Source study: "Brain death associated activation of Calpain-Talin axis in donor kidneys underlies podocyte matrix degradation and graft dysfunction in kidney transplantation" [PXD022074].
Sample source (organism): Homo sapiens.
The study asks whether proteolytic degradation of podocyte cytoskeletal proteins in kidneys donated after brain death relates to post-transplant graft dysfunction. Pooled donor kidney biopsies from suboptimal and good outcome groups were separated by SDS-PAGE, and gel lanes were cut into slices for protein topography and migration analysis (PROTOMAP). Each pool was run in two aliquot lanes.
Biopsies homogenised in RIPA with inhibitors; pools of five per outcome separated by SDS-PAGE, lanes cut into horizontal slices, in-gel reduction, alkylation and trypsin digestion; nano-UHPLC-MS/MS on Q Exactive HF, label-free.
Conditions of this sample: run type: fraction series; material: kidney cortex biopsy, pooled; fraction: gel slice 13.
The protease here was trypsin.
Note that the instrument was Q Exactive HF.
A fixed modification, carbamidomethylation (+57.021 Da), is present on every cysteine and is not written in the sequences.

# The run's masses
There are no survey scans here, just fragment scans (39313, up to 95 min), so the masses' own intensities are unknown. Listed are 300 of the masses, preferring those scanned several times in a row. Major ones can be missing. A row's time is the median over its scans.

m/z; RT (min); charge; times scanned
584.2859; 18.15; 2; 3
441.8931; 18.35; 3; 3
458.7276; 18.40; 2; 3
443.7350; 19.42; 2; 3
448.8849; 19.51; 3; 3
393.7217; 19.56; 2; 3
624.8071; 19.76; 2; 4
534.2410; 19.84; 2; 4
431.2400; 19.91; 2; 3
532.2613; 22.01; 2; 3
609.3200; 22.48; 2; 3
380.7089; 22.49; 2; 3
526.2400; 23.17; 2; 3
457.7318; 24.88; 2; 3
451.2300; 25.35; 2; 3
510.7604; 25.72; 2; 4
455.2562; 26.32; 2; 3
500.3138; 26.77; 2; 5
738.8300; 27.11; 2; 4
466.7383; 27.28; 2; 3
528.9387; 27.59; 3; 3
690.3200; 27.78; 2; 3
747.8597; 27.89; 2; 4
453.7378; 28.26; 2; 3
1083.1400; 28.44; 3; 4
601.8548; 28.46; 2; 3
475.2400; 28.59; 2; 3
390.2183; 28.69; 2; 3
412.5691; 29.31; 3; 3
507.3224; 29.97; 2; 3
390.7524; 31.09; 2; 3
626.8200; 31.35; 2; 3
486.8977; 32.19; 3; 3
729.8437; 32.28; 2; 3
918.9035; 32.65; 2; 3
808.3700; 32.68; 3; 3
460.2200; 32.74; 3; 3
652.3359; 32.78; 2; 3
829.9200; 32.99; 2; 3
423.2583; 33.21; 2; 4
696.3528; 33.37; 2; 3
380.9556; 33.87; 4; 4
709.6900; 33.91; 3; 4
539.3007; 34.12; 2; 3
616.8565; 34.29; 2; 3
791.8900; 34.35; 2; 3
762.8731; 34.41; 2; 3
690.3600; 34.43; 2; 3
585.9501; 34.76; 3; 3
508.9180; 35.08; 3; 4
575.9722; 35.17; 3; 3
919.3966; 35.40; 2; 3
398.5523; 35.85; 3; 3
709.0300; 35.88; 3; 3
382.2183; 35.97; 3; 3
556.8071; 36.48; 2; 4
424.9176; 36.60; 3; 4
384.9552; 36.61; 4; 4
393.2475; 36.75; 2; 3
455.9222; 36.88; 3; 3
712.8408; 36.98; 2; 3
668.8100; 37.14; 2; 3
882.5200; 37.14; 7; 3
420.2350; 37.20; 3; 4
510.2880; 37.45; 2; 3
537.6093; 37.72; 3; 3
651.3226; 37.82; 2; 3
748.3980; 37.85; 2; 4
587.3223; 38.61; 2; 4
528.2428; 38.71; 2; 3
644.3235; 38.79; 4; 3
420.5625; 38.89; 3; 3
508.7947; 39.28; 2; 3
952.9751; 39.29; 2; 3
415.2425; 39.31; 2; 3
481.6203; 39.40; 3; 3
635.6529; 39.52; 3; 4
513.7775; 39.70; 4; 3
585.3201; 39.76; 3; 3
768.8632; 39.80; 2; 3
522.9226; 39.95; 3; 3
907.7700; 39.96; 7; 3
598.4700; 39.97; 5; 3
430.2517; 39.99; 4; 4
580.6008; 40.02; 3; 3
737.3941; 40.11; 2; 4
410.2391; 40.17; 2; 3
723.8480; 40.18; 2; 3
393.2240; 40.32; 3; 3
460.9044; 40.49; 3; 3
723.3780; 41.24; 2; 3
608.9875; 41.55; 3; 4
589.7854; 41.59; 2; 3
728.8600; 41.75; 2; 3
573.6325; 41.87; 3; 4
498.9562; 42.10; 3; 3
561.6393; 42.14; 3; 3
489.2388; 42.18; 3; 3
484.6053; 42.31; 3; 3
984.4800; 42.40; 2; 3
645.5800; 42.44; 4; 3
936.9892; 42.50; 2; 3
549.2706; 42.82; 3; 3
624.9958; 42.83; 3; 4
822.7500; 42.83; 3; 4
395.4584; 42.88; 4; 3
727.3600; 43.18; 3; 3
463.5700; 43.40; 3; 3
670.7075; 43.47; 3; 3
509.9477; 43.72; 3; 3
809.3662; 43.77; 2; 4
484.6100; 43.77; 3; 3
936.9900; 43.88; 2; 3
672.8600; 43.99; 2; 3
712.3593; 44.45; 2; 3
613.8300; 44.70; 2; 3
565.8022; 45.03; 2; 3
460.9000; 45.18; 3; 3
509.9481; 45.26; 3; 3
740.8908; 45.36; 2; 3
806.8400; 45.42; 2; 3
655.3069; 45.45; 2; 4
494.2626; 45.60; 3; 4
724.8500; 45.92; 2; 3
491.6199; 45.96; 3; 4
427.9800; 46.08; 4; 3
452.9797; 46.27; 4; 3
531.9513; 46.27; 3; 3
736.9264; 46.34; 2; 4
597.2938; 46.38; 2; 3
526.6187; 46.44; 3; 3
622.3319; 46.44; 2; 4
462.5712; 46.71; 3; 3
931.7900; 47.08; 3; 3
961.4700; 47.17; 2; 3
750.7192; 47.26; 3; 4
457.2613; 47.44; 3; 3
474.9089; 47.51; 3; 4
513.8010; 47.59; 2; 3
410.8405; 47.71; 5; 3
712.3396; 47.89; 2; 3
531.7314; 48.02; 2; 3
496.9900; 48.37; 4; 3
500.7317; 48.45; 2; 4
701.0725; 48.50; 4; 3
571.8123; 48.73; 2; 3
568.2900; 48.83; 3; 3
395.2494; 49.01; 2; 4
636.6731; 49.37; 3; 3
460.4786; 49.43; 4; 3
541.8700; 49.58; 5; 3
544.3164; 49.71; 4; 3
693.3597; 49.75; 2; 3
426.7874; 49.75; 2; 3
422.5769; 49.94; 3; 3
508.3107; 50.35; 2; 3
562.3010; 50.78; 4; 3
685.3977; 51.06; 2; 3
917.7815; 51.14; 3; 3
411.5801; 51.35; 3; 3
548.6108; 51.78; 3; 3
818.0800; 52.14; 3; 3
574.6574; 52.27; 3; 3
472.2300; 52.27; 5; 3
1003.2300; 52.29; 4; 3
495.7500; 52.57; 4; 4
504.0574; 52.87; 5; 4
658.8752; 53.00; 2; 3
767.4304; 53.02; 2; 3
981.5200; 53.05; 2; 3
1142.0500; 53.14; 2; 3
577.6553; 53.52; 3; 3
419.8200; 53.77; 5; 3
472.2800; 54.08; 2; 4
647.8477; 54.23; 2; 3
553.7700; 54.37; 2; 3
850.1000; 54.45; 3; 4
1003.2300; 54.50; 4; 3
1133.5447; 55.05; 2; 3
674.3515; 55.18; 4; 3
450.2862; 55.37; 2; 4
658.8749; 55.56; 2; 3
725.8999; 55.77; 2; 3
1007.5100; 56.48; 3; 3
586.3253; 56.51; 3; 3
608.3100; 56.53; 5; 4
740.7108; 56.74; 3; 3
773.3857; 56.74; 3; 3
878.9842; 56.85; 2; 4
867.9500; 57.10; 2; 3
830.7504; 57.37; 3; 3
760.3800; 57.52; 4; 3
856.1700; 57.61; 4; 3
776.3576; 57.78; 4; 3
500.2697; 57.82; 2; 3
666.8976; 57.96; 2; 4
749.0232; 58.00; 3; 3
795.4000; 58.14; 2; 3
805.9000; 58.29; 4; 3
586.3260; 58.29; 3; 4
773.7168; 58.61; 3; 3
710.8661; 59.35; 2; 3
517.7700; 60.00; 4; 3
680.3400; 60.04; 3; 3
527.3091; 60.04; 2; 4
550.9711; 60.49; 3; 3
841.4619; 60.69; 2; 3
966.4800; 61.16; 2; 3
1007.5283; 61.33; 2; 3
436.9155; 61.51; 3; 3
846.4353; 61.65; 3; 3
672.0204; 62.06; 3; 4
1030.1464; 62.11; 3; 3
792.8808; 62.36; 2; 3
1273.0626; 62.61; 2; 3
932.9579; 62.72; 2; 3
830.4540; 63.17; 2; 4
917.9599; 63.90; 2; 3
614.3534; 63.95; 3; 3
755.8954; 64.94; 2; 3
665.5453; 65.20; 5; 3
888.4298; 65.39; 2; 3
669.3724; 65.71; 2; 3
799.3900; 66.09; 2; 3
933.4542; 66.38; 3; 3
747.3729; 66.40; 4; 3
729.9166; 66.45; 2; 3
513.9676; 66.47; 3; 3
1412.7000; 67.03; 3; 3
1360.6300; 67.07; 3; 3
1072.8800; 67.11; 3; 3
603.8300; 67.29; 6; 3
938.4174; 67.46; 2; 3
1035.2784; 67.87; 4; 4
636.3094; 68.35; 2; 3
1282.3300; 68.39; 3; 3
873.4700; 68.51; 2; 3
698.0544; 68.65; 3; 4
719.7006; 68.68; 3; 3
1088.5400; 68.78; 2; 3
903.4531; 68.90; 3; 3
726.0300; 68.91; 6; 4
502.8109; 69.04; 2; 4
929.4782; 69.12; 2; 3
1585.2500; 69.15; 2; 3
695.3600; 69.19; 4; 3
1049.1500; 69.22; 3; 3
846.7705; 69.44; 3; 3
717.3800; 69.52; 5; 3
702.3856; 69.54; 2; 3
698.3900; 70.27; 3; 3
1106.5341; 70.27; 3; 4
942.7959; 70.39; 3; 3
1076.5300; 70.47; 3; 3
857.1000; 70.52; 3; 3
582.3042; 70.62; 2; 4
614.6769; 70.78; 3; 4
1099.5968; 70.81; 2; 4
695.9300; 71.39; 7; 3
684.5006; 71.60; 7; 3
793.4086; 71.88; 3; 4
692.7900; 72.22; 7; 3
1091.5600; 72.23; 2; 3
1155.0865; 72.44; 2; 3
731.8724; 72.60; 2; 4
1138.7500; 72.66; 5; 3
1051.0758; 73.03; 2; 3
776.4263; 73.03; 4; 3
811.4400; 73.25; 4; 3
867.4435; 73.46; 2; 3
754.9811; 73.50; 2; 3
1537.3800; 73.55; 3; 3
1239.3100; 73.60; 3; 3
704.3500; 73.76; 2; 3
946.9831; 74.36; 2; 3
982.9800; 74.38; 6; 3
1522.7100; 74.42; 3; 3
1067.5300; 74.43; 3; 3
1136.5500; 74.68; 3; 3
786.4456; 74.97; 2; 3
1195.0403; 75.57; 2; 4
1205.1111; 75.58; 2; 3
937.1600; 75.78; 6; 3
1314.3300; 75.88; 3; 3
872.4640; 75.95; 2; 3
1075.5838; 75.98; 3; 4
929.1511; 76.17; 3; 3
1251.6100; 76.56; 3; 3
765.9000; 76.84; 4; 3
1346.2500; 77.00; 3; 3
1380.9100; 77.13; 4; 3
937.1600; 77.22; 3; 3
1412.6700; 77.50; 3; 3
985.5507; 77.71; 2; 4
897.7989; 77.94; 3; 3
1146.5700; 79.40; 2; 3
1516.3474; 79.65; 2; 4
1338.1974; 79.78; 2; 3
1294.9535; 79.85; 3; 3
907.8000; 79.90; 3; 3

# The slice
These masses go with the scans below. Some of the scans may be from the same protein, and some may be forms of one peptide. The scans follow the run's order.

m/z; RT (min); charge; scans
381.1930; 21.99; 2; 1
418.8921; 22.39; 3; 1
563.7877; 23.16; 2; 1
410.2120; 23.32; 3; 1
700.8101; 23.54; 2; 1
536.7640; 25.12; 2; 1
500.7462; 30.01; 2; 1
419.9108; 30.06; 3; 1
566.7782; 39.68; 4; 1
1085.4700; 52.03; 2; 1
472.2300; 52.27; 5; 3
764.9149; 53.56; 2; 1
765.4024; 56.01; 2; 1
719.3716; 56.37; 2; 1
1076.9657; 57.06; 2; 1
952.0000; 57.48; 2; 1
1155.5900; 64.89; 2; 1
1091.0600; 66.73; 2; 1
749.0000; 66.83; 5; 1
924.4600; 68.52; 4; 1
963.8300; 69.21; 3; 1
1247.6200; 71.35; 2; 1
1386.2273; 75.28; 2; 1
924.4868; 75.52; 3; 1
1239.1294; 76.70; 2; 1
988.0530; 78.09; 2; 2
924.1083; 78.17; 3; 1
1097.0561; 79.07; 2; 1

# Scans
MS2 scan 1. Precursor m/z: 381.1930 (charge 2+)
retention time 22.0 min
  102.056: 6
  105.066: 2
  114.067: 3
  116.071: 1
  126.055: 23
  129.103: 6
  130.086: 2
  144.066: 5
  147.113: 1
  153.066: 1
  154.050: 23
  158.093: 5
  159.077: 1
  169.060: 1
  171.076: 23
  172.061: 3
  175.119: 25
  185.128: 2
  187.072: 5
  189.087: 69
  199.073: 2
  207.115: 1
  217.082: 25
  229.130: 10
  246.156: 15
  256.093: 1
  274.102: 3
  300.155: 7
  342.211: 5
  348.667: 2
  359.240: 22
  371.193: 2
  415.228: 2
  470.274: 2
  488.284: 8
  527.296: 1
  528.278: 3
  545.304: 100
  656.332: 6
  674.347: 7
ID: SEGEIAR
Certainty: 0.99
Competing matches: none close
Source protein: Rab GDP dissociation inhibitor beta (GDI2, P50395)
Ions assigned:
| m/z | ion |
|---|---|
| 102.056 | immonium E |
| 158.093 | y1-NH3 |
| 159.077 | int EG-CO |
| 169.060 | int EG-H2O |
| 175.119 | y1 |
| 185.128 | int IA |
| 187.072 | int EG |
| 189.087 | a2 |
| 199.073 | b2-H2O |
| 217.082 | b2 |
| 229.130 | y2-NH3 |
| 246.156 | y2 |
| 256.093 | b3-H2O |
| 274.102 | b3 |
| 300.155 | int GEI |
| 342.211 | y3-NH3 |
| 359.240 | y3 |
| 371.193 | int GEIA |
| 470.274 | y4-H2O |
| 488.284 | y4 |
| 527.296 | y5-H2O |
| 528.278 | y5-NH3 |
| 545.304 | y5 |
| 656.332 | y6-H2O |
| 674.347 | y6 |

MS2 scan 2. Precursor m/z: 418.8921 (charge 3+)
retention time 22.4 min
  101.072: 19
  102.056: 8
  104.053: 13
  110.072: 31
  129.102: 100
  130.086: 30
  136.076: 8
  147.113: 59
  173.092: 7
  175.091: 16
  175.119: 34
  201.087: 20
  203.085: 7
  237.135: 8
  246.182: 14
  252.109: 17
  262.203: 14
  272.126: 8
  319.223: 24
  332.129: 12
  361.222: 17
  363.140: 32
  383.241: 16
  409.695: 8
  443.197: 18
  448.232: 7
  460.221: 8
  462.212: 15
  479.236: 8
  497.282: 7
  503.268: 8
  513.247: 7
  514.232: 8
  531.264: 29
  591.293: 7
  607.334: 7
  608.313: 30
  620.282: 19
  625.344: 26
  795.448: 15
ID: KMAEAVQNHVK
Certainty: 0.99
Competing matches: none close
Source protein: Thioredoxin reductase 2, mitochondrial (TXNRD2, Q9NNW7)
Ions assigned:
| m/z | ion |
|---|---|
| 101.072 | immonium Q |
| 102.056 | immonium E |
| 104.053 | immonium M |
| 110.072 | immonium H |
| 129.102 | y1-H2O |
| 130.086 | y1-NH3 |
| 147.113 | y1 |
| 173.092 | int AE-CO |
| 175.091 | int MA-CO |
| 201.087 | int AE |
| 203.085 | int MA |
| 237.135 | int HV |
| 246.182 | y2 |
| 252.109 | int NH |
| 272.126 | int AEA |
| 332.129 | int MAE |
| 383.241 | y3 |
| 443.197 | b4-NH3 |
| 460.221 | b4 |
| 479.236 | int VQNH |
| 497.282 | y4 |
| 503.268 | a5 |
| 513.247 | b5-H2O |
| 514.232 | b5-NH3 |
| 531.264 | b5 |
| 608.313 | y5-NH3 |
| 625.344 | y5 |
| 795.448 | y7 |

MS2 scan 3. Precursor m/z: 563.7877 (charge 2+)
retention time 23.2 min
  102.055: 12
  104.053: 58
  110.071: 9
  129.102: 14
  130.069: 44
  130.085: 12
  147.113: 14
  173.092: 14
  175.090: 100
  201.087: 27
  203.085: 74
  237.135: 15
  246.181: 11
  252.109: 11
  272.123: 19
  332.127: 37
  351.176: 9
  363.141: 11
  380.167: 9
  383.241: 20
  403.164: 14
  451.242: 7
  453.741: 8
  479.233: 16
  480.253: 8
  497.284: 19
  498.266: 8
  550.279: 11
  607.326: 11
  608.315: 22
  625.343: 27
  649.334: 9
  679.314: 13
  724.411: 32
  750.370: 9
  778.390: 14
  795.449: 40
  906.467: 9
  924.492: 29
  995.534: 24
Relative to scan 2, this peptide measures about 128.09 Da lighter. Shared peaks include that scan's y1, y2, y3, y4, y5 and y7. Moved by the same mass: that scan's b4 to 332.127 (b3 here), b5 to 403.164 (b4 here).
ID: MAEAVQNHVK
Certainty: 0.99
Competing matches: none close
Source protein: Thioredoxin reductase 2, mitochondrial (TXNRD2, Q9NNW7)
Ions assigned:
| m/z | ion |
|---|---|
| 102.055 | immonium E |
| 104.053 | immonium M |
| 110.071 | immonium H |
| 129.102 | y1-H2O |
| 130.085 | y1-NH3 |
| 147.113 | y1 |
| 173.092 | int AE-CO |
| 175.090 | a2 |
| 201.087 | int AE |
| 203.085 | b2 |
| 237.135 | int HV |
| 246.181 | y2 |
| 252.109 | int NH |
| 272.123 | int AEA |
| 332.127 | b3 |
| 351.176 | int NHV |
| 380.167 | int QNH |
| 383.241 | y3 |
| 403.164 | b4 |
| 453.741 | y8-H2O 2+ |
| 480.253 | y4-NH3 |
| 497.284 | y4 |
| 498.266 | y9 2+ |
| 608.315 | y5-NH3 |
| 625.343 | y5 |
| 724.411 | y6 |
| 795.449 | y7 |
| 924.492 | y8 |
| 995.534 | y9 |

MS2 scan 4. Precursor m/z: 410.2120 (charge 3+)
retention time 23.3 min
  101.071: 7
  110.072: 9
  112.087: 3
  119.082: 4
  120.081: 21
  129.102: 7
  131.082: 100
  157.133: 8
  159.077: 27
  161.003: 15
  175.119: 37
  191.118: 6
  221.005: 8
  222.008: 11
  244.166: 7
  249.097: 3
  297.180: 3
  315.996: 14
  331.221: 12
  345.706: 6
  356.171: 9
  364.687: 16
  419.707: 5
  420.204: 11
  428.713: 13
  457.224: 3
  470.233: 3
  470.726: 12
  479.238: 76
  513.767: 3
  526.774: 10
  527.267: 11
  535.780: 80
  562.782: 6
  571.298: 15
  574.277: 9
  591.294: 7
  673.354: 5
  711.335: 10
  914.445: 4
ID: SALTQHMERR
Certainty: 0.99
Competing matches: none close
Source protein: Alanine--glyoxylate aminotransferase 2, mitochondrial (AGXT2, Q9BYV1)
Ions assigned:
| m/z | ion |
|---|---|
| 101.071 | immonium Q |
| 110.072 | immonium H |
| 112.087 | immonium R-NH3 |
| 131.082 | a2 |
| 159.077 | b2 |
| 175.119 | y1 |
| 244.166 | a3 |
| 331.221 | y2 |
| 356.171 | y5-NH3 2+ |
| 364.687 | y5 2+ |
| 419.707 | y6-H2O 2+ |
| 420.204 | y6-NH3 2+ |
| 428.713 | y6 2+ |
| 470.233 | y7-H2O 2+ |
| 470.726 | y7-NH3 2+ |
| 479.238 | y7 2+ |
| 526.774 | y8-H2O 2+ |
| 527.267 | y8-NH3 2+ |
| 535.780 | y8 2+ |
| 562.782 | y9-NH3 2+ |
| 571.298 | y9 2+ |
| 574.277 | y4-NH3 |
| 711.335 | y5-NH3 |

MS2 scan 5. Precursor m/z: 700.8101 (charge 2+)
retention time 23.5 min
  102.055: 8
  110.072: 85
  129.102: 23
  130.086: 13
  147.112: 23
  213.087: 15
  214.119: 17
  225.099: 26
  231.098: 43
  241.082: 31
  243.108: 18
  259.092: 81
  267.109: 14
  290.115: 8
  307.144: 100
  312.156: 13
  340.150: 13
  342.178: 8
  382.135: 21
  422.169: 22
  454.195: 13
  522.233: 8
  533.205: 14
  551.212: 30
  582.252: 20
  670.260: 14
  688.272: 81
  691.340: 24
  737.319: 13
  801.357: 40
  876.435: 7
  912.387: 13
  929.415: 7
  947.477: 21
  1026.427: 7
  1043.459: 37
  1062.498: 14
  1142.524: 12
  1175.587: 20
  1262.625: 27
ID: EEVNQIHEDCK
Certainty: 0.99
Competing matches: none close
Source protein: Alanine--glyoxylate aminotransferase 2, mitochondrial (AGXT2, Q9BYV1)
Ions assigned:
| m/z | ion |
|---|---|
| 102.055 | a1 |
| 110.072 | immonium H |
| 129.102 | y1-H2O |
| 130.086 | y1-NH3 |
| 147.112 | y1 |
| 214.119 | int VN |
| 231.098 | a2 |
| 241.082 | b2-H2O |
| 243.108 | int NQ |
| 259.092 | b2 |
| 267.109 | int HE |
| 290.115 | y2-NH3 |
| 307.144 | y2 |
| 340.150 | b3-H2O |
| 342.178 | int VNQ |
| 382.135 | int HED |
| 422.169 | y3 |
| 454.195 | b4-H2O |
| 522.233 | y8 2+ |
| 533.205 | y4-H2O |
| 551.212 | y4 |
| 582.252 | b5-H2O |
| 670.260 | y5-H2O |
| 688.272 | y5 |
| 801.357 | y6 |
| 912.387 | y7-NH3 |
| 929.415 | y7 |
| 1026.427 | y8-NH3 |
| 1043.459 | y8 |
| 1142.524 | y9 |

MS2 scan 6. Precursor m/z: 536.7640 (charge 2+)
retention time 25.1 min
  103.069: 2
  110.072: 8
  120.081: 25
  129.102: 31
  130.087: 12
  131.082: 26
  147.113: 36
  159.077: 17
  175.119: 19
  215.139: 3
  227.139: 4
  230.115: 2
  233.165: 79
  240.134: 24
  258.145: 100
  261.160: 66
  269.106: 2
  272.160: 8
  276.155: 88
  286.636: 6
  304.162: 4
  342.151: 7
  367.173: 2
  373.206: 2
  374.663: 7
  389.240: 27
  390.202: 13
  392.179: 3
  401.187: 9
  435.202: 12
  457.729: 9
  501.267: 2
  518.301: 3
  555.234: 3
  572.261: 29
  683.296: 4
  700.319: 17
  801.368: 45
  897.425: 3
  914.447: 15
Relative to scan 4, the neutral mass is about 156.10 Da lighter. The peaks in common include that scan's b2 and y1. Shifted by that mass, divided by the ion's charge: that scan's y5 2+ to 286.636 (y4 2+ here), y7 2+ to 401.187 (y6 2+ here), y8 2+ to 457.729 (y7 2+ here).
ID: SALTQHMER
Certainty: 0.99
Competing matches: none close
Source protein: Alanine--glyoxylate aminotransferase 2, mitochondrial (AGXT2, Q9BYV1)
Ions assigned:
| m/z | ion |
|---|---|
| 110.072 | immonium H |
| 131.082 | a2 |
| 159.077 | b2 |
| 175.119 | y1 |
| 272.160 | b3 |
| 286.636 | y4 2+ |
| 304.162 | y2 |
| 342.151 | y5-NH3 2+ |
| 367.173 | int TQH |
| 373.206 | b4 |
| 392.179 | y6-H2O 2+ |
| 401.187 | y6 2+ |
| 435.202 | y3 |
| 457.729 | y7 2+ |
| 501.267 | b5 |
| 555.234 | y4-NH3 |
| 572.261 | y4 |
| 683.296 | y5-NH3 |
| 700.319 | y5 |
| 801.368 | y6 |
| 897.425 | y7-NH3 |
| 914.447 | y7 |

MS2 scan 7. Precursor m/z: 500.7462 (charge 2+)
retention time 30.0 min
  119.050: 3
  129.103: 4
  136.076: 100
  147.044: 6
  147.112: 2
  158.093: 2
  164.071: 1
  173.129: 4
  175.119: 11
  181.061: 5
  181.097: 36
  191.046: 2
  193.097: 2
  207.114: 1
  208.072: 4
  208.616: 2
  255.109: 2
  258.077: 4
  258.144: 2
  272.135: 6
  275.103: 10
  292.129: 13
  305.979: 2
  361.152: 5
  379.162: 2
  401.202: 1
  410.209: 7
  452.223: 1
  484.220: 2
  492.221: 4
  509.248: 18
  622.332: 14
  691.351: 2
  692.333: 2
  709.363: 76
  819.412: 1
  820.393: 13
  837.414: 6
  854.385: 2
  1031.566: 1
ID: YQSLGYNR
Certainty: 0.99
Competing matches: none close
Source protein: Alanine--glyoxylate aminotransferase 2, mitochondrial (AGXT2, Q9BYV1)
Ions assigned:
| m/z | ion |
|---|---|
| 136.076 | immonium Y |
| 158.093 | y1-NH3 |
| 175.119 | y1 |
| 258.144 | int SLG |
| 272.135 | y2-NH3 |
| 275.103 | b2-NH3 |
| 292.129 | b2 |
| 361.152 | b3-H2O |
| 379.162 | b3 |
| 410.209 | y7-H2O 2+ |
| 452.223 | y3 |
| 492.221 | y4-NH3 |
| 509.248 | y4 |
| 622.332 | y5 |
| 691.351 | y6-H2O |
| 692.333 | y6-NH3 |
| 709.363 | y6 |
| 819.412 | y7-H2O |
| 820.393 | y7-NH3 |

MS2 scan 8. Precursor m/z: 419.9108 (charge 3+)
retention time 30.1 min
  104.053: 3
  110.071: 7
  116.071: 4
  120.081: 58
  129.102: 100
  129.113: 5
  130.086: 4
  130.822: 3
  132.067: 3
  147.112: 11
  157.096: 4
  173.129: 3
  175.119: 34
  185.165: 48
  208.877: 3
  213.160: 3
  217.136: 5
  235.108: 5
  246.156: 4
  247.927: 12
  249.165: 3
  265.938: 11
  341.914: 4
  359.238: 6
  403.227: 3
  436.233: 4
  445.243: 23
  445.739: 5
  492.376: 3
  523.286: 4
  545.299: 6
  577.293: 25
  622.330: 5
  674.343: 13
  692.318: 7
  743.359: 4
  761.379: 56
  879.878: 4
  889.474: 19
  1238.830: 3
Relative to scan 1, this peptide measures about 496.34 Da heavier. The peaks in common include scan 1's y1, y2, y3, y5 and y6.
ID: VIGVKSEGEIAR
Certainty: 0.99
Competing matches: none close
Source protein: Rab GDP dissociation inhibitor beta (GDI2, P50395)
Ions assigned:
| m/z | ion |
|---|---|
| 129.102 | int GV-CO |
| 129.113 | immonium R |
| 157.096 | int GV |
| 175.119 | y1 |
| 185.165 | a2 |
| 213.160 | b2 |
| 246.156 | y2 |
| 359.238 | y3 |
| 436.233 | y8-H2O 2+ |
| 445.243 | y8 2+ |
| 523.286 | y10 2+ |
| 545.299 | y5 |
| 674.343 | y6 |
| 743.359 | y7-H2O |
| 761.379 | y7 |
| 889.474 | y8 |

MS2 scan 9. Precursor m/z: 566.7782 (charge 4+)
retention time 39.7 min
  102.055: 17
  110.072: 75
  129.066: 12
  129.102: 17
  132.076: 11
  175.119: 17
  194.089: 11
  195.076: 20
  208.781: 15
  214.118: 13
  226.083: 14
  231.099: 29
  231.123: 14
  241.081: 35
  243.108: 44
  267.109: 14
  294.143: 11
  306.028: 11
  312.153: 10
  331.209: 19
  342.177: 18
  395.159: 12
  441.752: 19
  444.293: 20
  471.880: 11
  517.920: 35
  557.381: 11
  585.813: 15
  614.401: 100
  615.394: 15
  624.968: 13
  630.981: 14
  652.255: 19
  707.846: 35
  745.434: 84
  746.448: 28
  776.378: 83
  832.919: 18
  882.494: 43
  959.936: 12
ID: EEVNQIHEDCKHMGLLVGR
Certainty: 0.99
Competing matches: none close
Source protein: Alanine--glyoxylate aminotransferase 2, mitochondrial (AGXT2, Q9BYV1)
Ions assigned:
| m/z | ion |
|---|---|
| 102.055 | a1 |
| 110.072 | immonium H |
| 175.119 | y1 |
| 214.118 | int VN |
| 231.099 | a2 |
| 241.081 | b2-H2O |
| 243.108 | int NQ |
| 267.109 | int HE |
| 331.209 | y3 |
| 342.177 | int VNQ |
| 441.752 | y8 2+ |
| 444.293 | y4 |
| 517.920 | y13 3+ |
| 557.381 | y5 |
| 585.813 | y10 2+ |
| 614.401 | y6 |
| 707.846 | y12 2+ |
| 745.434 | y7 |
| 776.378 | y13 2+ |
| 832.919 | y14 2+ |
| 882.494 | y8 |

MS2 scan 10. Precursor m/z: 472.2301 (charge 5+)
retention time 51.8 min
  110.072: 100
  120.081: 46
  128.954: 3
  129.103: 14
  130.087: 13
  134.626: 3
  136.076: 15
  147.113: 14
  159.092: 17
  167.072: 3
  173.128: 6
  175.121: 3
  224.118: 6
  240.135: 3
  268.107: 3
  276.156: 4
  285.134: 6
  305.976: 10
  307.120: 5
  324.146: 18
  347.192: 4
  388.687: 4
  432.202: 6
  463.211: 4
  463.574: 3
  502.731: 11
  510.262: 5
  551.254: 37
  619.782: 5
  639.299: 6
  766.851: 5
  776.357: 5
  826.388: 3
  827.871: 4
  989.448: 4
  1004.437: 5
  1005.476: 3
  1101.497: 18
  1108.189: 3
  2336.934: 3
ID: LWHTSTVFFHPPMHEYAEK
Certainty: 0.99
Competing matches: none close
Source protein: Alanine--glyoxylate aminotransferase 2, mitochondrial (AGXT2, Q9BYV1)
Ions assigned:
| m/z | ion |
|---|---|
| 110.072 | immonium H |
| 120.081 | immonium F |
| 129.103 | y1-H2O |
| 130.087 | y1-NH3 |
| 136.076 | immonium Y |
| 147.113 | y1 |
| 159.092 | immonium W |
| 276.156 | y2 |
| 285.134 | int FH |
| 324.146 | int WH |
| 347.192 | y3 |
| 388.687 | y6 2+ |
| 432.202 | int FFH |
| 463.211 | int HPPM |
| 502.731 | y8 2+ |
| 510.262 | y4 |
| 551.254 | y9 2+ |
| 619.782 | y10 2+ |
| 639.299 | y5 |
| 766.851 | y12 2+ |
| 776.357 | y6 |
| 1004.437 | y8 |
| 1101.497 | y9 |

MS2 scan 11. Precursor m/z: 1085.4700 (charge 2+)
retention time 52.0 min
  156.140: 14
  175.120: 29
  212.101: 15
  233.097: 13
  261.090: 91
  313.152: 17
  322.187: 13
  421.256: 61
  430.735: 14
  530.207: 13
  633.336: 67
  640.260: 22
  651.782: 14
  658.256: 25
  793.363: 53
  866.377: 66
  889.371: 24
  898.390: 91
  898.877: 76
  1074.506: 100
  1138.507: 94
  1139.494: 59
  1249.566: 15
ID: MELPGGTGCQPTM(ox)CPDVFR picked at isotope +1
Certainty: 0.85
Competing matches: none close
Source protein: Alanine--glyoxylate aminotransferase 2, mitochondrial (AGXT2, Q9BYV1)
Ions assigned:
| m/z | ion |
|---|---|
| 175.120 | y1 |
| 212.101 | int PGG |
| 233.097 | a2 |
| 261.090 | b2 |
| 313.152 | int PGGT |
| 322.187 | y2 |
| 421.256 | y3 |
| 530.207 | int PGGTGC |
| 633.336 | y5 |
| 793.363 | y6 |
| 866.377 | y16-CH4SO 2+ |
| 889.371 | y16-H2O 2+ |
| 898.390 | y16 2+ |
| 1074.506 | y9-CH4SO |
| 1138.507 | y9 |

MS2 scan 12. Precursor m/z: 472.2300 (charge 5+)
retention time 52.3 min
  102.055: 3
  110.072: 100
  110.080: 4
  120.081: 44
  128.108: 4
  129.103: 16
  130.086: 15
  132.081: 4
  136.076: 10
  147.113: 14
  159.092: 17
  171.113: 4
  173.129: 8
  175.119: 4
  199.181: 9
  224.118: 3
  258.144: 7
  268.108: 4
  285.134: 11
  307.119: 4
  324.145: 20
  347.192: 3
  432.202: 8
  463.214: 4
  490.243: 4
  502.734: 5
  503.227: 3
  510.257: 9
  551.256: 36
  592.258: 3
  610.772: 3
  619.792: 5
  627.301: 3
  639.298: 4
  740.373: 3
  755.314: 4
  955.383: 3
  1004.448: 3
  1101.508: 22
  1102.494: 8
The same precursor as scan 10 and at about the same time. Shared peaks include that scan's y3, y4, y5, y8, y8 2+, y9, y9 2+ and y10 2+.
ID: LWHTSTVFFHPPMHEYAEK
Certainty: 0.90
Competing matches: none close
Source protein: Alanine--glyoxylate aminotransferase 2, mitochondrial (AGXT2, Q9BYV1)
Ions assigned:
| m/z | ion |
|---|---|
| 102.055 | immonium E |
| 110.072 | immonium H |
| 120.081 | immonium F |
| 129.103 | y1-H2O |
| 130.086 | y1-NH3 |
| 136.076 | immonium Y |
| 147.113 | y1 |
| 159.092 | immonium W |
| 258.144 | y2-H2O |
| 285.134 | int FH |
| 324.145 | int WH |
| 347.192 | y3 |
| 432.202 | int FFH |
| 463.214 | int HPPM |
| 502.734 | y8 2+ |
| 510.257 | y4 |
| 551.256 | y9 2+ |
| 592.258 | int PPMHE |
| 610.772 | y10-H2O 2+ |
| 619.792 | y10 2+ |
| 639.298 | y5 |
| 755.314 | int PPMHEY |
| 1004.448 | y8 |
| 1101.508 | y9 |

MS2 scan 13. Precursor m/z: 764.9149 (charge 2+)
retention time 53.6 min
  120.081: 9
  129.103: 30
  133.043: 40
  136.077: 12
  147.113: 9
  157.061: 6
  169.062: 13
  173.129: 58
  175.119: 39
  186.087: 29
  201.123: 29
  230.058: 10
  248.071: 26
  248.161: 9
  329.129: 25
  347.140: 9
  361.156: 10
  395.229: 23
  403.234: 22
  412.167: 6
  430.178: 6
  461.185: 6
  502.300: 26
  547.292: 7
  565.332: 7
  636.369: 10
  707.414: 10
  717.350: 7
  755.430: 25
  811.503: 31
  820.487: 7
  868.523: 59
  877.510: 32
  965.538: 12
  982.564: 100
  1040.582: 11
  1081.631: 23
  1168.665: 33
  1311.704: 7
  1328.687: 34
ID: TVCSVNGPLVVLDR
Certainty: 0.99
Competing matches: none close
Source protein: V-type proton ATPase subunit B, kidney isoform (ATP6V1B1, P15313)
Ions assigned:
| m/z | ion |
|---|---|
| 133.043 | immonium C(cam) |
| 173.129 | a2 |
| 175.119 | y1 |
| 201.123 | b2 |
| 230.058 | int CS-H2O |
| 248.071 | int CS |
| 329.129 | int VCS-H2O |
| 347.140 | int VCS |
| 361.156 | b3 |
| 403.234 | y3 |
| 430.178 | b4-H2O |
| 502.300 | y4 |
| 811.503 | y7 |
| 868.523 | y8 |
| 965.538 | y9-NH3 |
| 982.564 | y9 |
| 1081.631 | y10 |
| 1168.665 | y11 |
| 1328.687 | y12 |

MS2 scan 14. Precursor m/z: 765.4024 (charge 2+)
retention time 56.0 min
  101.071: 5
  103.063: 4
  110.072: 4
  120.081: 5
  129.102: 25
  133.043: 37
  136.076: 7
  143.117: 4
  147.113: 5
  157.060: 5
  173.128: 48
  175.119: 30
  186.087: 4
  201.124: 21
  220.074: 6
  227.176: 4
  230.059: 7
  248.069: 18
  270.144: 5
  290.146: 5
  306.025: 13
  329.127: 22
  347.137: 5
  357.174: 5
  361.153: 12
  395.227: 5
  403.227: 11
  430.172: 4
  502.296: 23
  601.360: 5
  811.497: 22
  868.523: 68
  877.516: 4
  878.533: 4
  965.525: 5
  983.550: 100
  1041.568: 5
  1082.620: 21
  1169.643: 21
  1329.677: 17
Against scan 13, the neutral mass is about 0.97 Da heavier. The peaks in common include that scan's b2, b3, y1, y3, y4, y7 and y8. Moved by the same mass: scan 13's y9 to 983.550, y10 to 1082.620, y11 to 1169.643, y12 to 1329.677.
ID: TVCSVN(deam)GPLVVLDR
Certainty: 0.99
Competing matches: none close
Source protein: V-type proton ATPase subunit B, kidney isoform (ATP6V1B1, P15313)
Ions assigned:
| m/z | ion |
|---|---|
| 133.043 | immonium C(cam) |
| 173.128 | a2 |
| 175.119 | y1 |
| 201.124 | b2 |
| 220.074 | int CS-CO |
| 230.059 | int CS-H2O |
| 248.069 | int CS |
| 290.146 | y2 |
| 329.127 | int VCS-H2O |
| 347.137 | int VCS |
| 361.153 | b3 |
| 403.227 | y3 |
| 430.172 | b4-H2O |
| 502.296 | y4 |
| 601.360 | y5 |
| 811.497 | y7 |
| 868.523 | y8 |
| 965.525 | y9-H2O |
| 983.550 | y9 |
| 1082.620 | y10 |
| 1169.643 | y11 |
| 1329.677 | y12 |

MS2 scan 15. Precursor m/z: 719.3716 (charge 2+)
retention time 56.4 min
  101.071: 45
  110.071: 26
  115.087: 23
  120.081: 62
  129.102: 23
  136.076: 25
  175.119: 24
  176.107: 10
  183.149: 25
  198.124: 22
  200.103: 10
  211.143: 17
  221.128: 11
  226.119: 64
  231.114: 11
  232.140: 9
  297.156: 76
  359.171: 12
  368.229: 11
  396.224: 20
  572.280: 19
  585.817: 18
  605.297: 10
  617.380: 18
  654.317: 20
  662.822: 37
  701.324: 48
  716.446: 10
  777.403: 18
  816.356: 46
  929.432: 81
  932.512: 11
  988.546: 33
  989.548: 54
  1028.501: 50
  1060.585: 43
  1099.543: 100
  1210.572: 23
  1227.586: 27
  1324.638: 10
ID: IPQAVIDEFYSR
Certainty: 0.99
Competing matches: none close
Source protein: V-type proton ATPase subunit B, kidney isoform (ATP6V1B1, P15313)
Ions assigned:
| m/z | ion |
|---|---|
| 101.071 | immonium Q |
| 120.081 | immonium F |
| 136.076 | immonium Y |
| 175.119 | y1 |
| 183.149 | a2 |
| 198.124 | int PQ-CO |
| 200.103 | int QA |
| 211.143 | b2 |
| 226.119 | int PQ |
| 297.156 | int PQA |
| 396.224 | int PQAV |
| 572.280 | y4 |
| 605.297 | y10-H2O 2+ |
| 654.317 | y11-NH3 2+ |
| 662.822 | y11 2+ |
| 701.324 | y5 |
| 816.356 | y6 |
| 929.432 | y7 |
| 1028.501 | y8 |
| 1099.543 | y9 |
| 1210.572 | y10-NH3 |
| 1227.586 | y10 |
| 1324.638 | y11 |

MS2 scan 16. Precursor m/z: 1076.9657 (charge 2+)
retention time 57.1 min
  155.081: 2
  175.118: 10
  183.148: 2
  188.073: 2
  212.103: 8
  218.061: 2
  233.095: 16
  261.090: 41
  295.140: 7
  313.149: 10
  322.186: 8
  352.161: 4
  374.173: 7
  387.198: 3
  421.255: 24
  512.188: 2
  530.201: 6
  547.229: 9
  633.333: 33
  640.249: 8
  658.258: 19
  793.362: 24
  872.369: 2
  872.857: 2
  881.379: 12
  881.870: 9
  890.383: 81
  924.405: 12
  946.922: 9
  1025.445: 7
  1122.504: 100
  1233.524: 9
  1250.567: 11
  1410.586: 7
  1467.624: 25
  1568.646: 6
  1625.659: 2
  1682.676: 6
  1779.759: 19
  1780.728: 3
ID: MELPGGTGCQPTMCPDVFR
Certainty: 0.99
Competing matches: none close
Source protein: Alanine--glyoxylate aminotransferase 2, mitochondrial (AGXT2, Q9BYV1)
Ions assigned:
| m/z | ion |
|---|---|
| 155.081 | int PG |
| 175.118 | y1 |
| 212.103 | int PGG |
| 233.095 | a2 |
| 261.090 | b2 |
| 313.149 | int PGGT |
| 322.186 | y2 |
| 374.173 | b3 |
| 421.255 | y3 |
| 530.201 | int PGGTGC |
| 633.333 | y5 |
| 793.362 | y6 |
| 881.379 | y16-H2O 2+ |
| 881.870 | y16-NH3 2+ |
| 890.383 | y16 2+ |
| 924.405 | y7 |
| 946.922 | y17 2+ |
| 1025.445 | y8 |
| 1122.504 | y9 |
| 1233.524 | y10-NH3 |
| 1250.567 | y10 |
| 1410.586 | y11 |
| 1467.624 | y12 |
| 1568.646 | y13 |
| 1779.759 | y16 |

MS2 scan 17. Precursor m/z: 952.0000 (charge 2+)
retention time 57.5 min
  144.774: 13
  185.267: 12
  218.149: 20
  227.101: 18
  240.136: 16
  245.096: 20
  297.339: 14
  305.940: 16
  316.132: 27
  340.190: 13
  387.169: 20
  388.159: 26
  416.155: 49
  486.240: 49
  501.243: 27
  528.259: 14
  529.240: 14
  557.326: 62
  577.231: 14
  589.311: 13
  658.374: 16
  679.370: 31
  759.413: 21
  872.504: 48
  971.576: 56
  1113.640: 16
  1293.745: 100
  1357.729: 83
ID: GIGNGFPM(ox)AAVITTPEIAK
Certainty: 0.90
Competing matches: none close
Source protein: Alanine--glyoxylate aminotransferase 2, mitochondrial (AGXT2, Q9BYV1)
Ions assigned:
| m/z | ion |
|---|---|
| 218.149 | y2 |
| 227.101 | int PE |
| 245.096 | int PM(ox) |
| 316.132 | int PM(ox)A |
| 387.169 | int PM(ox)AA |
| 528.259 | b6-H2O |
| 529.240 | b6-NH3 |
| 557.326 | y5 |
| 658.374 | y6 |
| 679.370 | y13 2+ |
| 759.413 | y7 |
| 872.504 | y8 |
| 971.576 | y9 |
| 1113.640 | y11 |
| 1357.729 | y13 |

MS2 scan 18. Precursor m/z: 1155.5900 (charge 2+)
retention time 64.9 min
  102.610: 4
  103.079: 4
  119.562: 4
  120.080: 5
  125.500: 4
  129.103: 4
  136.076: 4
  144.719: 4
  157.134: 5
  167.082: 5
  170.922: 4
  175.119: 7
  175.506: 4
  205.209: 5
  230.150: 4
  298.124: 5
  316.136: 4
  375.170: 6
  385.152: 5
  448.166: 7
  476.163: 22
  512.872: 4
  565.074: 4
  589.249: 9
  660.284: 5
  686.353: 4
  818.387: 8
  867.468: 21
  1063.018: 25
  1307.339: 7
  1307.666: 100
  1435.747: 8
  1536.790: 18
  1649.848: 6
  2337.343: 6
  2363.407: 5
ID: IAPSMCITKPEVDFAVEVFR picked at isotope +1
Certainty: 0.90
Competing matches: none close
Source protein: Alanine--glyoxylate aminotransferase 2, mitochondrial (AGXT2, Q9BYV1)
Ions assigned:
| m/z | ion |
|---|---|
| 120.080 | immonium F |
| 157.134 | a2 |
| 175.119 | y1 |
| 230.150 | int TK |
| 375.170 | int CIT |
| 476.163 | int PSMC |
| 660.284 | b6 |
| 867.468 | y7 |
| 1063.018 | y18 2+ |
| 1307.666 | y11 |
| 1435.747 | y12 |
| 1536.790 | y13 |
| 1649.848 | y14 |

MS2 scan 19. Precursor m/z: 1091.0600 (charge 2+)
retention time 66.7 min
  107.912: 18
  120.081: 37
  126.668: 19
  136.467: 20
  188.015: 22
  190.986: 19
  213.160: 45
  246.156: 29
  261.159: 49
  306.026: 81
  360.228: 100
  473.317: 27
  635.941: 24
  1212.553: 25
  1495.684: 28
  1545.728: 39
ID: VIFLVNSGSEANELAM(ox)LMAR
Certainty: 0.60
Competing matches: VIFLVNSGSEANELAMLM(ox)AR [0.30]
Localization is not certain.
Source protein: Alanine--glyoxylate aminotransferase 2, mitochondrial (AGXT2, Q9BYV1)
Ions assigned under the best match:
| m/z | ion |
|---|---|
| 120.081 | immonium F |
| 213.160 | b2 |
| 246.156 | y2 |
| 261.159 | int IF |
| 360.228 | b3 |
| 473.317 | b4 |
| 1495.684 | y14 |
| 1545.728 | y15-CH4SO |

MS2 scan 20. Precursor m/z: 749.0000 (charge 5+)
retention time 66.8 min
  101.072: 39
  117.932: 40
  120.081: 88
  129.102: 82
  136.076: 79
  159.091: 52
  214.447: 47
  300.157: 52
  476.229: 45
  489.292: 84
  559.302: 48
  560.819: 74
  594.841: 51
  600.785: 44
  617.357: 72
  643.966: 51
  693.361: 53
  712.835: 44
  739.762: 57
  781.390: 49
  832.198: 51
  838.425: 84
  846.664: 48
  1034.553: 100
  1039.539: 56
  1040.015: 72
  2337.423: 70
ID: KLMHQAALLGGLIQDAPNYGWEVAQPVPHDWRK picked at isotope +2
Certainty: 0.60
Competing matches: none close
Source protein: Thioredoxin reductase 2, mitochondrial (TXNRD2, Q9NNW7), if the peptide is right
Ions assigned:
| m/z | ion |
|---|---|
| 101.072 | immonium Q |
| 129.102 | y1-H2O |
| 136.076 | immonium Y |
| 159.091 | immonium W |
| 300.157 | int EVA |
| 489.292 | y3 |
| 560.819 | b11 2+ |
| 617.357 | b12 2+ |
| 838.425 | y6 |
| 1034.553 | y8 |
| 1040.015 | y17 2+ |

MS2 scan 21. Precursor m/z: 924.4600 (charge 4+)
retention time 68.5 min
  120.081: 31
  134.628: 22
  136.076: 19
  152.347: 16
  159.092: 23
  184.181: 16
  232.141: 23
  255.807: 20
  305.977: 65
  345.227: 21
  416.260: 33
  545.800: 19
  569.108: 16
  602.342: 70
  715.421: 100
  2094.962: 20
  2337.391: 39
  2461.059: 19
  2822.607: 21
ID: RLPDGQLQVTWEDSTTGKEDTGTFDTVLWAIGR picked at isotope +2
Certainty: 0.50
Competing matches: RLPDGQLQ(deam)VTWEDSTTGKEDTGTFDTVLWAIGR picked at isotope +1 [0.05]; RLPDGQ(deam)LQVTWEDSTTGKEDTGTFDTVLWAIGR picked at isotope +1 [0.05]
Either deamidation, or the instrument picked a heavier isotope.
Source protein: Thioredoxin reductase 2, mitochondrial (TXNRD2, Q9NNW7), if the peptide is right
Ions assigned under the best match:
| m/z | ion |
|---|---|
| 120.081 | immonium F |
| 159.092 | immonium W |
| 232.141 | y2 |
| 345.227 | y3 |
| 416.260 | y4 |
| 545.800 | b10-H2O 2+ |
| 602.342 | y5 |
| 715.421 | y6 |

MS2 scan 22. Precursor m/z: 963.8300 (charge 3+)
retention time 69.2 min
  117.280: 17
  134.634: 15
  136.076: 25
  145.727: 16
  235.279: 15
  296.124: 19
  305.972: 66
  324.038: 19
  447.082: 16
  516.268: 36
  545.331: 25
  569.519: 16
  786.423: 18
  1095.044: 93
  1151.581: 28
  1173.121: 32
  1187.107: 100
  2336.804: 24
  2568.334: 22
ID: RIPQAVIDEFYSREGALQDLAPDTAL picked at isotope +1
Certainty: 0.60
Competing matches: none close
Source protein: V-type proton ATPase subunit B, kidney isoform (ATP6V1B1, P15313), if the peptide is right
Ions assigned:
| m/z | ion |
|---|---|
| 136.076 | immonium Y |
| 516.268 | y5 |
| 1095.044 | b19 2+ |
| 1151.581 | b20 2+ |
| 1187.107 | b21 2+ |

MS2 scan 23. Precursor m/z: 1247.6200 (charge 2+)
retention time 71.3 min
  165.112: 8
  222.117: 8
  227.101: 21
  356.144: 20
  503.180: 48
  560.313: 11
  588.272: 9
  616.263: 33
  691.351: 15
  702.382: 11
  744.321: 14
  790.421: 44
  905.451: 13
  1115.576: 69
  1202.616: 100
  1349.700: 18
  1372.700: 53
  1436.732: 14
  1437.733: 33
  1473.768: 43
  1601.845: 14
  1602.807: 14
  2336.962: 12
ID: IYPEEM(ox)IQTGISPIDVMNSIAR picked at isotope +1
Certainty: 0.70
Competing matches: IYPEEM(ox)IQ(deam)TGISPIDVMNSIAR [0.20]
Either deamidation, or the instrument picked a heavier isotope.
Source protein: V-type proton ATPase subunit B, kidney isoform (ATP6V1B1, P15313)
Ions assigned under the best match:
| m/z | ion |
|---|---|
| 227.101 | int PE |
| 356.144 | int PEE |
| 503.180 | int PEEM(ox) |
| 560.313 | y5 |
| 616.263 | int PEEM(ox)I |
| 691.351 | y6 |
| 744.321 | int PEEM(ox)IQ |
| 790.421 | y7 |
| 905.451 | y8 |
| 1115.576 | y10 |
| 1202.616 | y11 |
| 1372.700 | y13 |
| 1473.768 | y14 |
| 1601.845 | y15 |

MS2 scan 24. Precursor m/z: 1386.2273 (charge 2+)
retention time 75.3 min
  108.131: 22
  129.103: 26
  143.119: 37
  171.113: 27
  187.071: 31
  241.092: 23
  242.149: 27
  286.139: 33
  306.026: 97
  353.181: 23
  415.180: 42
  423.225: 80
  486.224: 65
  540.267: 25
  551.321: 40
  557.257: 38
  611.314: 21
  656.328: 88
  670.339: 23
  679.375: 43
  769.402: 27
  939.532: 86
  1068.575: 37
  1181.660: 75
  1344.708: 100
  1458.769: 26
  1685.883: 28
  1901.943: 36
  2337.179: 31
ID: AVVGEEALTSEDLLYLEFLQKFEK
Certainty: 0.90
Competing matches: none close
Source protein: V-type proton ATPase subunit B, kidney isoform (ATP6V1B1, P15313)
Ions assigned:
| m/z | ion |
|---|---|
| 129.103 | y1-H2O |
| 143.119 | a2 |
| 171.113 | b2 |
| 187.071 | int GE |
| 242.149 | int LQ |
| 286.139 | int VGE |
| 415.180 | int VGEE |
| 423.225 | y3 |
| 551.321 | y4 |
| 656.328 | b7 |
| 679.375 | y5 |
| 769.402 | b8 |
| 939.532 | y7 |
| 1068.575 | y8 |
| 1181.660 | y9 |
| 1344.708 | y10 |

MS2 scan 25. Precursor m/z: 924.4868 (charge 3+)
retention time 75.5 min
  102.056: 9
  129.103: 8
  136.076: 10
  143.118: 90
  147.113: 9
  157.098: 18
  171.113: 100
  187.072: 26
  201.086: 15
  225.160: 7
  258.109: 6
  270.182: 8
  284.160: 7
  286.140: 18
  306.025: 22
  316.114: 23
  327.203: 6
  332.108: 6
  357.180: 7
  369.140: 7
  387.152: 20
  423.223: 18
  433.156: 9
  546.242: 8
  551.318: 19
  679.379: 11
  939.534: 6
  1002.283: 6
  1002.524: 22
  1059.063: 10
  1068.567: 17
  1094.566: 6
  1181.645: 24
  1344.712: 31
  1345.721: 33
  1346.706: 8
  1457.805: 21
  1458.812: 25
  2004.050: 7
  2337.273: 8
The same neutral mass as scan 24, at another charge and at about the same time. The peaks in common include that scan's b2, y3, y4, y5, y7, y8, y9 and y10.
ID: AVVGEEALTSEDLLYLEFLQKFEK
Certainty: 0.99
Competing matches: none close
Source protein: V-type proton ATPase subunit B, kidney isoform (ATP6V1B1, P15313)
Ions assigned:
| m/z | ion |
|---|---|
| 102.056 | immonium E |
| 129.103 | y1-H2O |
| 136.076 | immonium Y |
| 143.118 | a2 |
| 147.113 | y1 |
| 157.098 | int VG |
| 171.113 | b2 |
| 187.072 | int GE |
| 201.086 | int EA |
| 270.182 | b3 |
| 286.140 | int VGE |
| 316.114 | int GEE |
| 327.203 | b4 |
| 332.108 | int SED |
| 387.152 | int GEEA |
| 423.223 | y3 |
| 433.156 | int TSED |
| 551.318 | y4 |
| 679.379 | y5 |
| 939.534 | y7 |
| 1068.567 | y8 |
| 1181.645 | y9 |
| 1344.712 | y10 |
| 1345.721 | y10 iso1 |
| 1457.805 | y11 |
| 1458.812 | y11 iso1 |

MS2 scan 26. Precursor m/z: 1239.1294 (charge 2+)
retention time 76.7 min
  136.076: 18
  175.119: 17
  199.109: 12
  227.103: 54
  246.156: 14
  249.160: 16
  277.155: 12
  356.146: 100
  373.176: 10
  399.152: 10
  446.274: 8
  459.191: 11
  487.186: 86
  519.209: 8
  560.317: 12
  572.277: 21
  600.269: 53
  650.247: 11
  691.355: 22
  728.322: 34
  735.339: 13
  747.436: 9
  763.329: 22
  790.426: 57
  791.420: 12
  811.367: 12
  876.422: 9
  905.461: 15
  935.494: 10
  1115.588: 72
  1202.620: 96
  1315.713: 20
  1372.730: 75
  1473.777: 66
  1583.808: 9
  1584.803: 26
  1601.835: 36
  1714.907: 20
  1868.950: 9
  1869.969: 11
ID: IYPEEMIQTGISPIDVMNSIAR
Certainty: 0.99
Competing matches: none close
Source protein: V-type proton ATPase subunit B, kidney isoform (ATP6V1B1, P15313)
Ions assigned:
| m/z | ion |
|---|---|
| 136.076 | immonium Y |
| 175.119 | y1 |
| 199.109 | int PE-CO |
| 227.103 | int PE |
| 246.156 | y2 |
| 249.160 | a2 |
| 277.155 | b2 |
| 356.146 | int PEE |
| 446.274 | y4 |
| 487.186 | int PEEM |
| 519.209 | int YPEE |
| 560.317 | y5 |
| 600.269 | int PEEMI |
| 691.355 | y6 |
| 735.339 | a6 |
| 763.329 | b6 |
| 790.426 | y7 |
| 876.422 | b7 |
| 905.461 | y8 |
| 1115.588 | y10 |
| 1202.620 | y11 |
| 1315.713 | y12 |
| 1372.730 | y13 |
| 1473.777 | y14 |
| 1583.808 | y15-H2O |
| 1584.803 | y15-NH3 |
| 1601.835 | y15 |
| 1714.907 | y16 |

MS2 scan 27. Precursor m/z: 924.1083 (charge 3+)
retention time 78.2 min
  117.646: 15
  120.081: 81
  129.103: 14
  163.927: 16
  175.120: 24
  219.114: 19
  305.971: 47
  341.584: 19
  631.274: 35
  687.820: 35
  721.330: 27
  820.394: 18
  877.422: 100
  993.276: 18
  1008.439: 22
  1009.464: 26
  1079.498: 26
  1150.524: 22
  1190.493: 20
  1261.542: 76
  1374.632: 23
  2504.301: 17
ID: AVLDYHDDNFAIVFAAMGVNMETAR
Certainty: 0.90
Competing matches: none close
Source protein: V-type proton ATPase subunit B, kidney isoform (ATP6V1B1, P15313)
Ions assigned:
| m/z | ion |
|---|---|
| 120.081 | immonium F |
| 175.120 | y1 |
| 219.114 | int FA |
| 631.274 | b11 2+ |
| 687.820 | b12 2+ |
| 721.330 | y6 |
| 820.394 | y7 |
| 877.422 | y8 |
| 1079.498 | y10 |
| 1150.524 | y11 |
| 1190.493 | b10 |
| 1261.542 | b11 |
| 1374.632 | b12 |

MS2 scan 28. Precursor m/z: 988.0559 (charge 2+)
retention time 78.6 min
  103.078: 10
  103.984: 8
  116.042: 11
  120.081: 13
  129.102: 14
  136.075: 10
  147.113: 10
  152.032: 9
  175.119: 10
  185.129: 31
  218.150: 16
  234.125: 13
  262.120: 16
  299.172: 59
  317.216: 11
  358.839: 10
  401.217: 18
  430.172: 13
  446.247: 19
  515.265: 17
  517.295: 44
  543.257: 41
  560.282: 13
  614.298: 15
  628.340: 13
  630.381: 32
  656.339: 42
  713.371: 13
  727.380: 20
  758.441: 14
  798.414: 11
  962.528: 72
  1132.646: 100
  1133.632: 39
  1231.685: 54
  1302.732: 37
ID: LANFGGLAVGLGFGALAEVAK
Certainty: 0.99
Competing matches: none close
Source protein: Atypical kinase COQ8A, mitochondrial (COQ8A, Q8NI60)
Ions assigned:
| m/z | ion |
|---|---|
| 120.081 | immonium F |
| 129.102 | y1-H2O |
| 147.113 | y1 |
| 185.129 | b2 |
| 218.150 | y2 |
| 234.125 | int NF-CO |
| 262.120 | int NF |
| 299.172 | b3 |
| 317.216 | y3 |
| 446.247 | b4 |
| 517.295 | y5 |
| 543.257 | b6-NH3 |
| 560.282 | b6 |
| 630.381 | y6 |
| 656.339 | b7-NH3 |
| 727.380 | b8-NH3 |
| 758.441 | y8 |
| 962.528 | y10 |
| 1132.646 | y12 |
| 1231.685 | y13 |
| 1302.732 | y14 |

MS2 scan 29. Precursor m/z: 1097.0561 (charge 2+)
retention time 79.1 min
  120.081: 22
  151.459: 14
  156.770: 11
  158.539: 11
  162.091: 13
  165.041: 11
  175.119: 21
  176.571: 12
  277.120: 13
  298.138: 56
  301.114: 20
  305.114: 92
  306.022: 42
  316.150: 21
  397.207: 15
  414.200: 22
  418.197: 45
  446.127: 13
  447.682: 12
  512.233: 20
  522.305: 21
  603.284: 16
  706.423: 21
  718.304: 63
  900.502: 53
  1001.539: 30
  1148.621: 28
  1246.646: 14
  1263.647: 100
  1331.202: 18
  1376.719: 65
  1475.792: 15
ID: (ac)-FDLGQDVIDFTGHALALYR
Certainty: 0.90
Competing matches: none close
Source protein: Rab GDP dissociation inhibitor beta (GDI2, P50395) (or a close relative)
Ions assigned:
| m/z | ion |
|---|---|
| 120.081 | immonium F |
| 162.091 | a1 |
| 175.119 | y1 |
| 277.120 | a2 |
| 301.114 | int GQD |
| 305.114 | b2 |
| 414.200 | int DLGQ |
| 418.197 | b3 |
| 522.305 | y4 |
| 603.284 | b5 |
| 706.423 | y6 |
| 718.304 | b6 |
| 900.502 | y8 |
| 1001.539 | y9 |
| 1148.621 | y10 |
| 1263.647 | y11 |
| 1376.719 | y12 |
| 1475.792 | y13 |

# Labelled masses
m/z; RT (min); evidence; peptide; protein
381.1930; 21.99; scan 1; SEGEIAR; GDI2
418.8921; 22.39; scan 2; KMAEAVQNHVK; TXNRD2
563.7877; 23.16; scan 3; MAEAVQNHVK; TXNRD2
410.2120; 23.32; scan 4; SALTQHMERR; AGXT2
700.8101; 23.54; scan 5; EEVNQIHEDCK; AGXT2
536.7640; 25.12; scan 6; SALTQHMER; AGXT2
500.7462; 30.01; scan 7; YQSLGYNR; AGXT2
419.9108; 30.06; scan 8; VIGVKSEGEIAR; GDI2
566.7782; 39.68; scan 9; EEVNQIHEDCKHMGLLVGR; AGXT2
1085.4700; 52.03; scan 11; MELPGGTGCQPTM(ox)CPDVFR picked at isotope +1; AGXT2
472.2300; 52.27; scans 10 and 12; LWHTSTVFFHPPMHEYAEK; AGXT2
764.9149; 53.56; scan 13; TVCSVNGPLVVLDR; ATP6V1B1
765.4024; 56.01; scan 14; TVCSVN(deam)GPLVVLDR; ATP6V1B1
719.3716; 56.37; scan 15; IPQAVIDEFYSR; ATP6V1B1
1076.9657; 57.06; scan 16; MELPGGTGCQPTMCPDVFR; AGXT2
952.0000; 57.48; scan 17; GIGNGFPM(ox)AAVITTPEIAK; AGXT2
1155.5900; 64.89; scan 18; IAPSMCITKPEVDFAVEVFR picked at isotope +1; AGXT2
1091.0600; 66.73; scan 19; VIFLVNSGSEANELAM(ox)LMAR (site uncertain); AGXT2
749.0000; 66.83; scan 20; KLMHQAALLGGLIQDAPNYGWEVAQPVPHDWRK picked at isotope +2 (uncertain); TXNRD2, if the peptide is right
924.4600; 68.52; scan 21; RLPDGQLQVTWEDSTTGKEDTGTFDTVLWAIGR picked at isotope +2 (only a guess); TXNRD2, if the peptide is right
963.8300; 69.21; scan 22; RIPQAVIDEFYSREGALQDLAPDTAL picked at isotope +1 (uncertain); ATP6V1B1, if the peptide is right
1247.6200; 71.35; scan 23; IYPEEM(ox)IQTGISPIDVMNSIAR picked at isotope +1 (uncertain); ATP6V1B1
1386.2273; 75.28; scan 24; AVVGEEALTSEDLLYLEFLQKFEK; ATP6V1B1
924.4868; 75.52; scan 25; AVVGEEALTSEDLLYLEFLQKFEK; ATP6V1B1
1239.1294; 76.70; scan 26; IYPEEMIQTGISPIDVMNSIAR; ATP6V1B1
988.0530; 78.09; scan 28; LANFGGLAVGLGFGALAEVAK; COQ8A
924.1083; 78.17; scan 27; AVLDYHDDNFAIVFAAMGVNMETAR; ATP6V1B1
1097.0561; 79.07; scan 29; (ac)-FDLGQDVIDFTGHALALYR; GDI2 (or a close relative)

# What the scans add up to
- Scans 1, 8 and 29: 3 peptides of Rab GDP dissociation inhibitor beta (GDI2, P50395). These scans cover residues 175-193 and 265-276 of its 445 residues. 1 of the peptides could also come from a close relative.
- Scans 2 and 3: 2 peptides of Thioredoxin reductase 2, mitochondrial (TXNRD2, Q9NNW7). These scans cover residues 127-137 of its 524 residues. Scans 20 and 21 may belong here too.
- Scans 4, 5, 6, 7, 9, 10, 11, 12, 16, 17, 18 and 19: 10 peptides of Alanine--glyoxylate aminotransferase 2, mitochondrial (AGXT2, Q9BYV1). These scans cover residues 58-65, 134-152, 163-182, 215-233, 351-369, 455-473 and 483-512 of its 514 residues.
- Scans 13, 14, 15, 23, 24, 25, 26 and 27: 5 peptides of V-type proton ATPase subunit B, kidney isoform (ATP6V1B1, P15313). These scans cover residues 43-56, 158-179, 212-236, 431-454 and 489-500 of its 513 residues. Scan 22 may belong here too.